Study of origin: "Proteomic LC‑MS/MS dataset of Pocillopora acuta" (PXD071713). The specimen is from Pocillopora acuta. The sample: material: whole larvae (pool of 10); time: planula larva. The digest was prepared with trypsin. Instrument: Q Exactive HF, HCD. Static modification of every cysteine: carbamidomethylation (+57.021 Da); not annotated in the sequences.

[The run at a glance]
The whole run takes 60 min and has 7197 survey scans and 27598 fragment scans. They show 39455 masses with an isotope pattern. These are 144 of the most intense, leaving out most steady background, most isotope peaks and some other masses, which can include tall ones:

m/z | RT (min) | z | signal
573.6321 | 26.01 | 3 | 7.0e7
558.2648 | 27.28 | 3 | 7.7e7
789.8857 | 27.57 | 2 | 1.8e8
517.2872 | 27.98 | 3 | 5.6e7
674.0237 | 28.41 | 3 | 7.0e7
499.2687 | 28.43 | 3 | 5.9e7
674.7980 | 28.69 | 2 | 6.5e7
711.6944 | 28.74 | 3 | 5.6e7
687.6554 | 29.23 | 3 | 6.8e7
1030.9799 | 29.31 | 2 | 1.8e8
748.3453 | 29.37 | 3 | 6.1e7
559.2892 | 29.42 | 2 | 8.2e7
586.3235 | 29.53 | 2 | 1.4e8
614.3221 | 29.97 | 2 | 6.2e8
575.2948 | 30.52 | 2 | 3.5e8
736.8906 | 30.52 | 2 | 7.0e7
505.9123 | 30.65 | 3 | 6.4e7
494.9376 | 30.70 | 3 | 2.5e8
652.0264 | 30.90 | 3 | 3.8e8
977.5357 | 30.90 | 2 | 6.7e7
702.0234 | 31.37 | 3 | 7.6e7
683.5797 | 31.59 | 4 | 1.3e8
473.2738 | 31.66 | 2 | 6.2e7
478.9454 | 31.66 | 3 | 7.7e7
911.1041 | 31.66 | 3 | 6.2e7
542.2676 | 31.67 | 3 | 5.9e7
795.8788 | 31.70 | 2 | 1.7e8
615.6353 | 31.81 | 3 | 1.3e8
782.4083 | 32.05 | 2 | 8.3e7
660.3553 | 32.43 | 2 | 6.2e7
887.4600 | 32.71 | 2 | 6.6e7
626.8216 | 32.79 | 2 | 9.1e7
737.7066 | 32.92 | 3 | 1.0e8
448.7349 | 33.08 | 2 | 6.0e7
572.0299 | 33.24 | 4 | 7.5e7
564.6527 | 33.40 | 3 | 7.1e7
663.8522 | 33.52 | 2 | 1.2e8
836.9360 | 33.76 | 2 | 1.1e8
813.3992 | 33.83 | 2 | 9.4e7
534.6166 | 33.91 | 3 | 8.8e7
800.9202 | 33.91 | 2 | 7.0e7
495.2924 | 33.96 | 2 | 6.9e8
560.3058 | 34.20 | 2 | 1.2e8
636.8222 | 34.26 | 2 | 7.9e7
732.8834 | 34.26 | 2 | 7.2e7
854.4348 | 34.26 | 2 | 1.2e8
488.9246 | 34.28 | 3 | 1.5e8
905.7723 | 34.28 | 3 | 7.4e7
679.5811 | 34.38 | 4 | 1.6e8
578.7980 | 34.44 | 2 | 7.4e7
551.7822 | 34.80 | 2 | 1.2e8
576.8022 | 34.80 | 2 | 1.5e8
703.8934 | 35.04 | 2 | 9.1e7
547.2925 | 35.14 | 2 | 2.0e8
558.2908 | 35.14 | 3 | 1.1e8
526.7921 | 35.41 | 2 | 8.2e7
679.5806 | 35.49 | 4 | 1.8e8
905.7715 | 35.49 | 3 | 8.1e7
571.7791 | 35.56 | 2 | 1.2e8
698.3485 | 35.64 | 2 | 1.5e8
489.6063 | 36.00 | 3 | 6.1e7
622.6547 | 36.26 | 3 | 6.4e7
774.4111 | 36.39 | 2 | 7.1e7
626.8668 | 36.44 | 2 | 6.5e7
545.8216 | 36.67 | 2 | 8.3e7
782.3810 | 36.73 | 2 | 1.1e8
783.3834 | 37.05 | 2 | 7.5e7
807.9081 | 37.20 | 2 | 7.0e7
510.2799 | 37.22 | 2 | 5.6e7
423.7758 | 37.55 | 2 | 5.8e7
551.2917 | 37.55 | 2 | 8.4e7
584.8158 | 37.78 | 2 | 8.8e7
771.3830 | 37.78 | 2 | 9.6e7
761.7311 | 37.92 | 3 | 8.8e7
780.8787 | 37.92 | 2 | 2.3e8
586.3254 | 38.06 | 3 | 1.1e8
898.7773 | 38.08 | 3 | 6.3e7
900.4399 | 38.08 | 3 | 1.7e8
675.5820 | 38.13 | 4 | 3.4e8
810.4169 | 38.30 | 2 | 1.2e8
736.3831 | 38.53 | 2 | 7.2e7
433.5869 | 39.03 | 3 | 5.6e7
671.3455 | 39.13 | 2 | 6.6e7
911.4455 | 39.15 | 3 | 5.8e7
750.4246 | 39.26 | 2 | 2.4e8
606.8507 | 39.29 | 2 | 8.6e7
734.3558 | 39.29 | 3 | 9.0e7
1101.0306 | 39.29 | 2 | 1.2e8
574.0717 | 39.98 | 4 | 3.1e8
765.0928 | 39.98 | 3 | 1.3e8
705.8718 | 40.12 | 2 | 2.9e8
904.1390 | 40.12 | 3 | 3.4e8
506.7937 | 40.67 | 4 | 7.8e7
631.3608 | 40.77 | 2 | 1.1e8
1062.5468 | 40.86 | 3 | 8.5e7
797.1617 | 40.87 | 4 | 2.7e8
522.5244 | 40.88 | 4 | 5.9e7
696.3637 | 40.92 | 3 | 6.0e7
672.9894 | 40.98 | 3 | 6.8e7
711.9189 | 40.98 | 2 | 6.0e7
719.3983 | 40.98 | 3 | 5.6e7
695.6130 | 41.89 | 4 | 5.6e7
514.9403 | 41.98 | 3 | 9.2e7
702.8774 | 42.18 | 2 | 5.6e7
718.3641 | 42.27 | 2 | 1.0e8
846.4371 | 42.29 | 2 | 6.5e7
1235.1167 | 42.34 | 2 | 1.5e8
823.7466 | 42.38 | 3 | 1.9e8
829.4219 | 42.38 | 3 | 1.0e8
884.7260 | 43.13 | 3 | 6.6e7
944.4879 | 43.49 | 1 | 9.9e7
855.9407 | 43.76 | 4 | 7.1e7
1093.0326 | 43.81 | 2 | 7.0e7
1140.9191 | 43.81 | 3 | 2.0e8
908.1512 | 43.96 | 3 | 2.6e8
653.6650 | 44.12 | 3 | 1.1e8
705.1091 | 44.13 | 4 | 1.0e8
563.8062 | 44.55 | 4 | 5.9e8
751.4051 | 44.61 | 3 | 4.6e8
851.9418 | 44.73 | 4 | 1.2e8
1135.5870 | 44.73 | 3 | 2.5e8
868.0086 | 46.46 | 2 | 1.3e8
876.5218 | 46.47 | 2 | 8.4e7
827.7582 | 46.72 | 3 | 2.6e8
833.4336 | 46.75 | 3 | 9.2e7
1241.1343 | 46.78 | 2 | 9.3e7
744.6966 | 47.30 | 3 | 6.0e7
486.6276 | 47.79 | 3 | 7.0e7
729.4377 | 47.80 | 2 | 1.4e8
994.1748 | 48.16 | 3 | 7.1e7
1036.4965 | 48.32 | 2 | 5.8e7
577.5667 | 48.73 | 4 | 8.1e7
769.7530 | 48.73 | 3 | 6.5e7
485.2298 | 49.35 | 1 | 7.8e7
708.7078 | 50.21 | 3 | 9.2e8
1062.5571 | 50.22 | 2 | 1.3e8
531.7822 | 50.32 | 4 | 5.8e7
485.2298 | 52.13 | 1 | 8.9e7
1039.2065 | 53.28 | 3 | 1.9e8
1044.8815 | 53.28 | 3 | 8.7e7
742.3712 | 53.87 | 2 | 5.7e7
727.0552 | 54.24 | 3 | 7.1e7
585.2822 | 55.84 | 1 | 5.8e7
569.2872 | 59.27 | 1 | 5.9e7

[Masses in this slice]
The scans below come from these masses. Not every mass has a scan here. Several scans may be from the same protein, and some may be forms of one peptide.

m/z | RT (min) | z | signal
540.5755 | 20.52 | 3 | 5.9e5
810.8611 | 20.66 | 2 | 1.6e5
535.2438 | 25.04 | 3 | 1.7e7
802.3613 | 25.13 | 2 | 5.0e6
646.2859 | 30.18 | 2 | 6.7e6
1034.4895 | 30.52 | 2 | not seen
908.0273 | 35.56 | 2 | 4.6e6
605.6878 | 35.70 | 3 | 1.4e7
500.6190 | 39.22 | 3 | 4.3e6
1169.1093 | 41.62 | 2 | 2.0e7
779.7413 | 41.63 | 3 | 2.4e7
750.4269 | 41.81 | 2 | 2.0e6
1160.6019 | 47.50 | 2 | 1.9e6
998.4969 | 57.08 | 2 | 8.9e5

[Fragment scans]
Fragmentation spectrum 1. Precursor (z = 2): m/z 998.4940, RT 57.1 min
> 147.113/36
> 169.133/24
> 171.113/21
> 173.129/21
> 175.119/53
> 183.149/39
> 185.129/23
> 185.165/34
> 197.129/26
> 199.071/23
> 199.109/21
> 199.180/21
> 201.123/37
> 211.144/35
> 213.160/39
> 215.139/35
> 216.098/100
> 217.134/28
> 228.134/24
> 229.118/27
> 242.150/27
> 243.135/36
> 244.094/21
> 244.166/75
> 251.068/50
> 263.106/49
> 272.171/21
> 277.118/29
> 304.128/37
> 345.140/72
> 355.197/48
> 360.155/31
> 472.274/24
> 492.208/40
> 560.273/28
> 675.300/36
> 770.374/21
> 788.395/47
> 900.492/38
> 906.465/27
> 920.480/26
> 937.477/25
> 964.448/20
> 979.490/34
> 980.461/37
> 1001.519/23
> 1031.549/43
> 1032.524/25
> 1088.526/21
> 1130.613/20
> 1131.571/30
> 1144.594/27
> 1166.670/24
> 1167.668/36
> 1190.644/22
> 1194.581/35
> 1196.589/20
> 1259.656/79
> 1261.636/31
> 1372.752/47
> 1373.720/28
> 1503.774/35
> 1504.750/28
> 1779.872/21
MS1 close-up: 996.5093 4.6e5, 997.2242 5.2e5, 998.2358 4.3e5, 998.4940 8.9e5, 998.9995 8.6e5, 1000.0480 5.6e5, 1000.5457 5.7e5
Candidate peptides: no confident match

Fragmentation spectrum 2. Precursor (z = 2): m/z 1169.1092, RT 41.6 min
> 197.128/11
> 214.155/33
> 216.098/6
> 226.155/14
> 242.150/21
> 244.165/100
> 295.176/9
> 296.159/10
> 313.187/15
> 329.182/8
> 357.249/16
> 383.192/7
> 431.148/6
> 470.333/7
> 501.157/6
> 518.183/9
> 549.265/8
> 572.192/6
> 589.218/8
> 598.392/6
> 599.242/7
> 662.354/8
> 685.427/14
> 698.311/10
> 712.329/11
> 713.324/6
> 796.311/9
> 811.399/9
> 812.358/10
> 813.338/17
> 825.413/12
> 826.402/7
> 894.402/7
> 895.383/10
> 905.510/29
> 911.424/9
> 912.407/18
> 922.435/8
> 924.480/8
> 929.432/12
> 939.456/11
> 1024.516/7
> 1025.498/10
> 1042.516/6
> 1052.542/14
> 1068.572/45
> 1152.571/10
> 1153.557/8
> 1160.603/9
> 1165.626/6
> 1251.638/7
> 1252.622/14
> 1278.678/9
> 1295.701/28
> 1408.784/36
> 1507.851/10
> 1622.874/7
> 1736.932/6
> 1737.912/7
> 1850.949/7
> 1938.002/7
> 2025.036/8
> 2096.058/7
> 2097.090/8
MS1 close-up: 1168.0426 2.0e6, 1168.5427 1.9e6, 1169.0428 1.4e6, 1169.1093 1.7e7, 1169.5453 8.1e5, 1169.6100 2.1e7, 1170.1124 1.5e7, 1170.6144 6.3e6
Candidate peptides: {"QIASSNNDVLQVYGYSQLIPK": "very strong"}
Assigned peaks:
244.165  y2
1068.572  y9
1408.784  y12
214.155  a2
905.510  y8
1295.701  y11
242.150  b2
912.407  b9-NH3
813.338  b8-NH3
357.249  y3
313.187  b3
685.427  y6
226.155  y2-H2O
1252.622  b12-NH3
929.432  b9
1507.851  y13
698.311  b7-NH3
1152.571  b11-H2O
296.159  b3-NH3
1025.498  b10-NH3
812.358  b8-H2O
1160.603  precursor-NH3 2+
911.424  b9-H2O
295.176  b3-H2O
1278.678  y11-NH3
329.182  internal SQL
1153.557  b11-NH3
2025.036  y18
2096.058  y19
383.192  b4-NH3
1850.949  y16
1622.874  y14
470.333  y4
1251.638  b12-H2O
1938.002  y17
1736.932  y15
216.098  internal SQ
1042.516  b10
598.392  y5

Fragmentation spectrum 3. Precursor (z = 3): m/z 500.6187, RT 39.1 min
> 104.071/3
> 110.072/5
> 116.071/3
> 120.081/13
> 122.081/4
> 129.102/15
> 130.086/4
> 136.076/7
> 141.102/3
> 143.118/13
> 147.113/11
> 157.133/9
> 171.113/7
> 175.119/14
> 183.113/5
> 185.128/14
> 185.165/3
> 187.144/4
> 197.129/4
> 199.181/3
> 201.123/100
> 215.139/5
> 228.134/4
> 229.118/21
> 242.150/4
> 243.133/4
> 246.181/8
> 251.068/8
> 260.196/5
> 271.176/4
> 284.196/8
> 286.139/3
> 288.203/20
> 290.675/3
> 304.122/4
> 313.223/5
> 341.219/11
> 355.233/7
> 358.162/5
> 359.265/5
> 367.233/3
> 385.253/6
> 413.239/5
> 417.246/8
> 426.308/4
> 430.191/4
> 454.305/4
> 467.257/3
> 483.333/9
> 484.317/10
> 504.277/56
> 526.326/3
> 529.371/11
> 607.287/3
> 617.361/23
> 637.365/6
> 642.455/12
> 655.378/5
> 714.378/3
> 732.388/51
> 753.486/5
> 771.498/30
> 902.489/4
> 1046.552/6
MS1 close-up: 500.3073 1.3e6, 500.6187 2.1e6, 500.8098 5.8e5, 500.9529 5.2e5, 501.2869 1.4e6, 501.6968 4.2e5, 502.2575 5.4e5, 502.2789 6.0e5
Candidate peptides: {"IAVGIGSGIDISELR": "very strong"}
Assigned peaks:
504.277  y4
732.388  y6
617.361  y5
288.203  y2
175.119  y1
185.128  b2
341.219  b4
157.133  a2
284.196  b3
417.246  y3
1046.552  y10
637.365  b8-H2O
655.378  b8
313.223  a4
454.305  b5
426.308  a5
271.176  y2-NH3
228.134  internal AVG
902.489  y8
714.378  y6-H2O
286.139  internal GID

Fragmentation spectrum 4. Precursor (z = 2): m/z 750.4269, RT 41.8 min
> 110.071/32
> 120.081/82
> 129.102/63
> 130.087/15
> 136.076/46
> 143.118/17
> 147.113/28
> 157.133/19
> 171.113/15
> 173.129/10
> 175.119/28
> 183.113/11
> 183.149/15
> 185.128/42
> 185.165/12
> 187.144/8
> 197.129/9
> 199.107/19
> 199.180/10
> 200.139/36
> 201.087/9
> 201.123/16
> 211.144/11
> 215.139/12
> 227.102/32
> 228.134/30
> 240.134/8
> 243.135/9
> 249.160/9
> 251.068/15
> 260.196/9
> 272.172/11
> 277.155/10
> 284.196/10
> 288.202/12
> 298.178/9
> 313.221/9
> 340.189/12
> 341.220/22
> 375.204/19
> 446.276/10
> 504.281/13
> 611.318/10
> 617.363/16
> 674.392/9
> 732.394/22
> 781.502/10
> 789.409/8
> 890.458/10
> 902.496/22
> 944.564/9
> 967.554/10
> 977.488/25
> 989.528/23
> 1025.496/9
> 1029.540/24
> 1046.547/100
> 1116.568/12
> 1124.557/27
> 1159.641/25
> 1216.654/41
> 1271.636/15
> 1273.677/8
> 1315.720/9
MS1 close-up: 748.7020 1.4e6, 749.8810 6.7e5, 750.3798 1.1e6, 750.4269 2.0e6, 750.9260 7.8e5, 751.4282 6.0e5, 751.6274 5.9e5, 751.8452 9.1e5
The same neutral mass as scan 3, at another charge, but 3 min later. Recurring here: that scan's b4, y1, y2, y4, y5, y6, y8 and y10.
Candidate peptides: {"IAVGIGSGIDISELR": "very strong"}
Assigned peaks:
1046.547  y10
185.128  b2
1216.654  y12
228.134  internal AVG
175.119  y1
1159.641  y11
989.528  y9
902.496  y8
732.394  y6
341.220  b4
157.133  a2
617.363  y5
504.281  y4
288.202  y2
284.196  b3
313.221  a4
1315.720  y13

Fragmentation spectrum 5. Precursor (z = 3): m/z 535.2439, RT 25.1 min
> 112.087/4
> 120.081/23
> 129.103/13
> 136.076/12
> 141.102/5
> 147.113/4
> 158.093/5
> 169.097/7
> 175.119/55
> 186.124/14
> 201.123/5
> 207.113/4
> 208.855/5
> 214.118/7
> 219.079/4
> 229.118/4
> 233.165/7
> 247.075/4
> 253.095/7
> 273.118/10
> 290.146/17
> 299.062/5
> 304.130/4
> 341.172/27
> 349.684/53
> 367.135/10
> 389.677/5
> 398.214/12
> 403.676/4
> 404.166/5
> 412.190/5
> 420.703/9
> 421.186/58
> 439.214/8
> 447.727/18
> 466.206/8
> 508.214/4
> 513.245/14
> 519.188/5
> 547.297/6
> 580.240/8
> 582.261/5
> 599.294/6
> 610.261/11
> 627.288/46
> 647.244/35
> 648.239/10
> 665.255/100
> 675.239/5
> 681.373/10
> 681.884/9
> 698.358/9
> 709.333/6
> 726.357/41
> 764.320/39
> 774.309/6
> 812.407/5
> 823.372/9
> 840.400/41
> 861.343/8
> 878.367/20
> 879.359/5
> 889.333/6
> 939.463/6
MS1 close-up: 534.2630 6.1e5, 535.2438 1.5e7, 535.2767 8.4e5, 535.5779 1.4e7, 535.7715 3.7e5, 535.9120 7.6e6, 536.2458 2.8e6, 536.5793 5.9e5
Candidate peptides: {"FLHDNVNVEDMDR": "very strong"}
Assigned peaks:
665.255  y5
421.186  y3
175.119  y1
627.288  b5
726.357  b6
840.400  b7
764.320  y6
647.244  y5-H2O
120.081  immonium F
878.367  y7
290.146  y2
186.124  internal NV-CO
513.245  b4
398.214  b3
610.261  b5-NH3
367.135  internal HDN
273.118  y2-NH3
698.358  a6
420.703  b7 2+
823.372  b7-NH3
861.343  y7-NH3
466.206  internal HDNV
253.095  internal HD
233.165  a2
214.118  internal NV
709.333  b6-NH3
939.463  b8
599.294  a5
812.407  a7
519.188  y4-NH3
158.093  y1-NH3
412.190  b7-NH3 2+
201.123  internal VE-CO
247.075  internal DM
112.087  immonium R-NH3
229.118  internal VE
219.079  internal DM-CO

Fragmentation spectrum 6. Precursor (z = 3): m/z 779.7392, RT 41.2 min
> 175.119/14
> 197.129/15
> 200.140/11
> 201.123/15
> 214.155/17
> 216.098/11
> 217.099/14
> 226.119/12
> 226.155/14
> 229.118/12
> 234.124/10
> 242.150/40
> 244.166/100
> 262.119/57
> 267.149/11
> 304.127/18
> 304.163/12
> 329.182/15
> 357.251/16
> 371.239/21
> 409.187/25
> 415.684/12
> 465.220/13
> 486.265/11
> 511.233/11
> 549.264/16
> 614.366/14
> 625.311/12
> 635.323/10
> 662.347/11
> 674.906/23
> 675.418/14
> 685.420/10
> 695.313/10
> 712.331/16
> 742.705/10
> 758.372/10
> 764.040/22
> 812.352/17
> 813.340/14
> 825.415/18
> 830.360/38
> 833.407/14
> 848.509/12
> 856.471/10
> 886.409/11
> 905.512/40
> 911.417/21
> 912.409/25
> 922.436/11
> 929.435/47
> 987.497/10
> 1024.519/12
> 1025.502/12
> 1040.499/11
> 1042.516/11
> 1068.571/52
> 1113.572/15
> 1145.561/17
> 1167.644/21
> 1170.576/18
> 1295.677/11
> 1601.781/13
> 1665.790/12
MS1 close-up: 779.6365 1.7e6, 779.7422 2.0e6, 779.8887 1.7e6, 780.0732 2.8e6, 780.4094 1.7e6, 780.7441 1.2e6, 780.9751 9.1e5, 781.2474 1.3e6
The same neutral mass as scan 2, at another charge and at about the same time. Shared peaks include scan 2's b2, b9, b10, y2, y3, y6, y8 and y9.
Candidate peptides: {"QIASSNNDVLQVYGYSQLIPK": "very strong"}
Assigned peaks:
244.166  y2
1068.571  y9
929.435  b9
242.150  b2
905.512  y8
830.360  b8
912.409  b9-NH3
911.417  b9-H2O
1167.644  y10
1170.576  b11
214.155  a2
812.352  b8-H2O
357.251  y3
329.182  internal SQL
813.340  b8-NH3
226.155  y2-H2O
1024.519  b10-H2O
1025.502  b10-NH3
1042.516  b10
216.098  internal SQ
685.420  y6

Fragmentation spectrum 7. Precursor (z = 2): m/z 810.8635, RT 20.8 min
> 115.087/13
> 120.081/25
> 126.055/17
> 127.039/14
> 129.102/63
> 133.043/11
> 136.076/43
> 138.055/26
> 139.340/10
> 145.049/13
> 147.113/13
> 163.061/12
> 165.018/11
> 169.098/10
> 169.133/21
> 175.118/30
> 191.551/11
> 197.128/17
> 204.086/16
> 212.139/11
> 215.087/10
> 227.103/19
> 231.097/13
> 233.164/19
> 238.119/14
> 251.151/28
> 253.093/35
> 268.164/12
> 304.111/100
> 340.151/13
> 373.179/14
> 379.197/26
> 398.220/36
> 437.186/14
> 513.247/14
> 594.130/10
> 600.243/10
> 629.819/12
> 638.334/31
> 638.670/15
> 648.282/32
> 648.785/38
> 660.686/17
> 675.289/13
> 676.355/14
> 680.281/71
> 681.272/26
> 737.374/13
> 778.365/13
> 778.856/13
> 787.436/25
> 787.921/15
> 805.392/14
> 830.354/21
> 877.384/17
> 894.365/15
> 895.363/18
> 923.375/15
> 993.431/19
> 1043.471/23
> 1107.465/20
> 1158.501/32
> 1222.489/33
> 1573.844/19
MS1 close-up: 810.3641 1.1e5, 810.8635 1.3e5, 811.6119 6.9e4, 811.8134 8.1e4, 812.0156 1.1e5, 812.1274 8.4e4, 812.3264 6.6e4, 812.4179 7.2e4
Candidate peptides: {"FLHDNVNVEDM[Oxidation]DR as its M+1 isotope": "very strong"}
Assigned peaks:
680.281  y11 2+
648.785  y11-CH4SO 2+ isotope
398.220  b3
1222.489  y10
648.282  y11-CH4SO 2+
1158.501  y10-CH4SO
175.118  y1
120.081  immonium F
1043.471  y9-CH4SO
1107.465  y9
233.164  a2
993.431  y8
895.363  y7 isotope
894.365  y7
437.186  y3
513.247  b4
778.365  precursor-CH4SO 2+

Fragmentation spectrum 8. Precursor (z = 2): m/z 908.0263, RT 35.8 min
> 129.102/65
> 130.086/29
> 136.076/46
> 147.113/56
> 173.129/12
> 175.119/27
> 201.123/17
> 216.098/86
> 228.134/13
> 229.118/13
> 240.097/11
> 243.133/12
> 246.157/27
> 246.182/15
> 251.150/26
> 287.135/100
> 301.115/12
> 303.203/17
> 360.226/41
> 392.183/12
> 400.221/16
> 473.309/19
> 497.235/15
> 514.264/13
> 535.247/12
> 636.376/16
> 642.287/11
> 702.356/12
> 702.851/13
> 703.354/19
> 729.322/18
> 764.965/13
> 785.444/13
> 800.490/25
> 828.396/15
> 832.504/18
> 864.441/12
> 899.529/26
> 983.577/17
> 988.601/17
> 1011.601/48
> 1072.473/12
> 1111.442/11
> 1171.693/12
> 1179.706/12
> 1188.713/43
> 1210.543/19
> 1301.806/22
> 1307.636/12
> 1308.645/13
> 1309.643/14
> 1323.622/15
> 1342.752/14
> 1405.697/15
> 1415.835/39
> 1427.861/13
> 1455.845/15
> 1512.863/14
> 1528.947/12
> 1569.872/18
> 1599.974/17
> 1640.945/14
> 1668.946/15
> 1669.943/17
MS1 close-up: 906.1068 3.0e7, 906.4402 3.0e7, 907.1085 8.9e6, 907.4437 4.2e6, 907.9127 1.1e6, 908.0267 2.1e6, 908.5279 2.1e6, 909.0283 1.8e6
Candidate peptides: {"SQALNLSIRPVYLGGVK": "very strong"}
Assigned peaks:
287.135  b3
216.098  b2
129.102  y1-H2O
147.113  y1
136.076  immonium Y
1188.713  y11
360.226  y4
1415.835  y13
130.086  y1-NH3
899.529  precursor-NH3 2+
800.490  y15 2+
1301.806  y12
473.309  y5
1569.872  b15
832.504  y8
1669.943  b16 isotope
1599.974  y15
303.203  y3
201.123  internal LS
983.577  b9
988.601  y9
636.376  y6
400.221  b4
1455.845  b13
1668.946  b16
246.182  y2
497.235  b5-NH3
1640.945  a16
1512.863  b14
1342.752  b12
514.264  b5
228.134  internal LN
785.444  b15 2+
764.965  y14 2+
1528.947  y14
173.129  internal LS-CO
1179.706  b11
1171.693  y11-NH3
Probably mixed in: FLDEHPGGEEVLLEQAGGDATENFEDVGHSSDAR, 4+, precursor 907.66. Ions: y1 175.119, y2 246.157, y5 535.247, b5 642.287, y8 828.396, y10 1072.473, b11 1210.543, b12 1323.622

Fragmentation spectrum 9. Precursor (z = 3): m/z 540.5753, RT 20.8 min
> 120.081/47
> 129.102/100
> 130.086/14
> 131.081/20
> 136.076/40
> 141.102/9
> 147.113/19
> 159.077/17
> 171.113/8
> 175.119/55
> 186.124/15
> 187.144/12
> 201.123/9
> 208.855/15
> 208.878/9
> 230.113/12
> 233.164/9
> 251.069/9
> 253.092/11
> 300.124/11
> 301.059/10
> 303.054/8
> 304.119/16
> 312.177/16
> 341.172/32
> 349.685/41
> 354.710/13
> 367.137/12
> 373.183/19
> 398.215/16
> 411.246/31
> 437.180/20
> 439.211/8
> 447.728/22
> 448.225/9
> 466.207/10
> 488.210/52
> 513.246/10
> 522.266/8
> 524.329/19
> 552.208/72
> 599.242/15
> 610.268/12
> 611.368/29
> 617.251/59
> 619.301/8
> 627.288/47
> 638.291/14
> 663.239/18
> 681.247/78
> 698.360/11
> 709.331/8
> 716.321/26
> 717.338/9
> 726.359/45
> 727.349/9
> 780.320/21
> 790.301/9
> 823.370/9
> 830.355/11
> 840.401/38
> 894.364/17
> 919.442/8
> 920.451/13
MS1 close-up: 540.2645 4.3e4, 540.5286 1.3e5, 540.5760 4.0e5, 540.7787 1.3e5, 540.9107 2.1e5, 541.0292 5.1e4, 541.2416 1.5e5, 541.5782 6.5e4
Compared with scan 5, the neutral mass is about 15.99 Da heavier. The peaks in common include scan 5's b3, b4, b5, b6, b7 and y1. Moved by the same mass: that scan's y3 to 437.180, y5 to 681.247, y6 to 780.320, y7 to 894.364.
Candidate peptides: {"FLHDNVNVEDM[Oxidation]DR": "very strong"}
Assigned peaks:
681.247  y5
552.208  y4
617.251  y5-CH4SO
175.119  y1
488.210  y8-H2O 2+
120.081  immonium F
627.288  b5
726.359  b6
840.401  b7
716.321  y6-CH4SO
780.320  y6
437.180  y3
373.183  y3-CH4SO
663.239  y5-H2O
894.364  y7
398.215  b3
367.137  internal HDN
610.268  b5-NH3
698.360  a6
253.092  internal HD
466.207  internal HDNV
513.246  b4
233.164  a2
823.370  b7-NH3
709.331  b6-NH3

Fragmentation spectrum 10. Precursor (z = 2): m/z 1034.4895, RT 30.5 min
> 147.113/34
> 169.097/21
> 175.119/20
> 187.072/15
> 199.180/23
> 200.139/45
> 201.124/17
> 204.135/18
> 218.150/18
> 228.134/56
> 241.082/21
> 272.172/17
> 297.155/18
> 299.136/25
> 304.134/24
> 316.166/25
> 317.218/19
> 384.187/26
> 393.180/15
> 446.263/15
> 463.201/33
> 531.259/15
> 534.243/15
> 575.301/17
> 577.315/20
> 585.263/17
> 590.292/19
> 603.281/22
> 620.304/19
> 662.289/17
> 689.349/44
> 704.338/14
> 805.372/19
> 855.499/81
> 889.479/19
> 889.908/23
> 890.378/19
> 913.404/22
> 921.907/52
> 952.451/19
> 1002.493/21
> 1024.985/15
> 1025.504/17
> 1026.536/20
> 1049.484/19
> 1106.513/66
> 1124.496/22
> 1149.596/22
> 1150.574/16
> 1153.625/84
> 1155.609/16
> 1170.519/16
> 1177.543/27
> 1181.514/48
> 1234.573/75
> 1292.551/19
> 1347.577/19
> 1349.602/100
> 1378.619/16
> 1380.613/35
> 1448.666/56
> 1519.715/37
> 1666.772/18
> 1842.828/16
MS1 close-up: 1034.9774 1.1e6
Candidate peptides: {"NLSSFAVDGAGCTVNEEVAK": "very strong"}
Assigned peaks:
1349.602  y13
1234.573  y12
1106.513  y10
1448.666  y14
228.134  b2
200.139  a2
689.349  y6
1519.715  y15
147.113  y1
1177.543  y11
384.187  b4-H2O
603.281  b6-NH3
317.218  y3
620.304  b6
1049.484  y9
297.155  b3-H2O
218.150  y2
1666.772  y16
201.124  y2-NH3
575.301  y5
446.263  y4
531.259  b5-H2O
393.180  internal SSFA

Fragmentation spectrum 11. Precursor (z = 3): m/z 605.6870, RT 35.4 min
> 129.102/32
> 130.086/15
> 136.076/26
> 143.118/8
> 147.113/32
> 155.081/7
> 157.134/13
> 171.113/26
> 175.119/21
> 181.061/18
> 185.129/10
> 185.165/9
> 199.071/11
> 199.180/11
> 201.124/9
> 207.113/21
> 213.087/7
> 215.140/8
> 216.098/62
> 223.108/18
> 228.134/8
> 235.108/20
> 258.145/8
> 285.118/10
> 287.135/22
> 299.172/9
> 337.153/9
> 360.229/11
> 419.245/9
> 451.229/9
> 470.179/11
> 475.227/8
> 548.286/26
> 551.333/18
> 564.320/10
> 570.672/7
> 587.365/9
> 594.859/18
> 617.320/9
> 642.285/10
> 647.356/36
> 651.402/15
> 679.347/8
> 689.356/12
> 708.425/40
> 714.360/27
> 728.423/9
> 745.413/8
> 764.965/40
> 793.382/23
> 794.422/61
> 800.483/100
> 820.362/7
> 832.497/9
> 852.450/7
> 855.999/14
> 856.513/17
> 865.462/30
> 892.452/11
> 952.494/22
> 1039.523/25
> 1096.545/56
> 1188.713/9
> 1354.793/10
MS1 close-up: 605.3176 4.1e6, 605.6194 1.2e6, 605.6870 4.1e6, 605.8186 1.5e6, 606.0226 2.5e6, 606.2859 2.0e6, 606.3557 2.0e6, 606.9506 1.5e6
Same neutral mass as scan 8, at another charge and at about the same time. Shared peaks include that scan's b2, b3, y1, y4, y8, y11, y14 2+ and y15 2+.
Candidate peptides: {"SQALNLSIRPVYLGGVK": "very strong"}
Assigned peaks:
800.483  y15 2+
216.098  b2
708.425  y13 2+
764.965  y14 2+
129.102  y1-H2O
147.113  y1
136.076  immonium Y
287.135  b3
594.859  y11 2+
130.086  y1-NH3
651.402  y12 2+
855.999  y16-NH3 2+
199.071  b2-NH3
360.229  y4
728.423  b13 2+
1188.713  y11
299.172  internal ALN
832.497  y8
228.134  internal LGG

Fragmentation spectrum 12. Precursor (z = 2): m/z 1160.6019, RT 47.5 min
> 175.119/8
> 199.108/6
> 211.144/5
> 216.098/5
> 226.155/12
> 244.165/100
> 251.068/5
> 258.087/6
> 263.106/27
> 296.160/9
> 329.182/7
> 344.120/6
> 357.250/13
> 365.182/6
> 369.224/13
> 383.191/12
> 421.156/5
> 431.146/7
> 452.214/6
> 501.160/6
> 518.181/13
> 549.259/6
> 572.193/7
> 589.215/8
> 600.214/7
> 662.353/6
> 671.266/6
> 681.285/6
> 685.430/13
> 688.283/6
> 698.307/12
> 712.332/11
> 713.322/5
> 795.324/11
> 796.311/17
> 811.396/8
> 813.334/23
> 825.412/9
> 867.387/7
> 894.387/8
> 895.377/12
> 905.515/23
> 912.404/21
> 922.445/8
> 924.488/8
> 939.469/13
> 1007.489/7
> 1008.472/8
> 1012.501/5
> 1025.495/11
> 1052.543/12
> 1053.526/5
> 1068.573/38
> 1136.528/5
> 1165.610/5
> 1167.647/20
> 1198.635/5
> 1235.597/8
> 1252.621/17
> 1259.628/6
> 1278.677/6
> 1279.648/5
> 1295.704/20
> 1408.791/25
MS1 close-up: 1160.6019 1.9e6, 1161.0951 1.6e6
Relative to scan 6, this peptide measures about 17.01 Da lighter. Shared peaks include that scan's y2, y3, y6, y8, y9 and y10. Moved by the same mass: that scan's b10 to 1025.495.
Candidate peptides: {"[Gln->pyro-Glu]-QIASSNNDVLQVYGYSQLIPK": "strong"}
Assigned peaks:
244.165  y2
1068.573  y9
1408.791  y12
813.334  b8
905.515  y8
912.404  b9
1295.704  y11
1167.647  y10
1252.621  b12
796.311  b8-NH3
357.250  y3
685.430  y6
226.155  y2-H2O
698.307  b7
895.377  b9-NH3
383.191  b4
1025.495  b10
795.324  b8-H2O
296.160  b3
1008.472  b10-NH3
894.387  b9-H2O
1235.597  b12-NH3
1007.489  b10-H2O
329.182  internal SQL
1278.677  y11-NH3
452.214  b5-H2O
681.285  b7-NH3
365.182  b4-H2O
344.120  internal NND
1136.528  b11-NH3
211.144  internal IP
216.098  internal SQ

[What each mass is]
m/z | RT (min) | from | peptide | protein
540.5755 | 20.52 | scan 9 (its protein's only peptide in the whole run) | FLHDNVNVEDM[Oxidation]DR | Uncharacterized protein (A0AAU9XVS9) (rests on one peptide)
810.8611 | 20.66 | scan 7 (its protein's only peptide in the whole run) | FLHDNVNVEDM[Oxidation]DR as its M+1 isotope | Uncharacterized protein (A0AAU9XVS9) (rests on one peptide)
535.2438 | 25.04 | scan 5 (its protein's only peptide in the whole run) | FLHDNVNVEDMDR | Uncharacterized protein (A0AAU9XVS9) (rests on one peptide)
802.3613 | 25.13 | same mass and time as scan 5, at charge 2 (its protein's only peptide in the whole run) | FLHDNVNVEDMDR | Uncharacterized protein (A0AAU9XVS9) (rests on one peptide)
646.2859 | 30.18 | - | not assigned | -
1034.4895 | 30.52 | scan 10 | NLSSFAVDGAGCTVNEEVAK | DJ-1/PfpI domain-containing protein (A0A3M6V2S5)
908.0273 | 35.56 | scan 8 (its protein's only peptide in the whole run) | SQALNLSIRPVYLGGVK | WAP domain-containing protein (A0A3M6UT05) (rests on one peptide)
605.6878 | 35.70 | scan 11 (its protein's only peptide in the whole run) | SQALNLSIRPVYLGGVK | WAP domain-containing protein (A0A3M6UT05) (rests on one peptide)
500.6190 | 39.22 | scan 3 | IAVGIGSGIDISELR | VWFA domain-containing protein (A0AAU9WQ06)
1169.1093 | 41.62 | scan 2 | QIASSNNDVLQVYGYSQLIPK | VWFA domain-containing protein (A0AAU9WQ06)
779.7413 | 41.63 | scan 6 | QIASSNNDVLQVYGYSQLIPK | VWFA domain-containing protein (A0AAU9WQ06)
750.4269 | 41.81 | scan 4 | IAVGIGSGIDISELR | VWFA domain-containing protein (A0AAU9WQ06)
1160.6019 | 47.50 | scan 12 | [Gln->pyro-Glu]-QIASSNNDVLQVYGYSQLIPK | VWFA domain-containing protein (A0AAU9WQ06)
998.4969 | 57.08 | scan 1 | not assigned | -

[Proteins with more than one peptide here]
- Scans 2, 3, 4, 6 and 12: 2 peptides of VWFA domain-containing protein (PMEA_00009234, A0AAU9WQ06, Pocillopora meandrina). These scans cover residues 764-799 of its 1151 residues.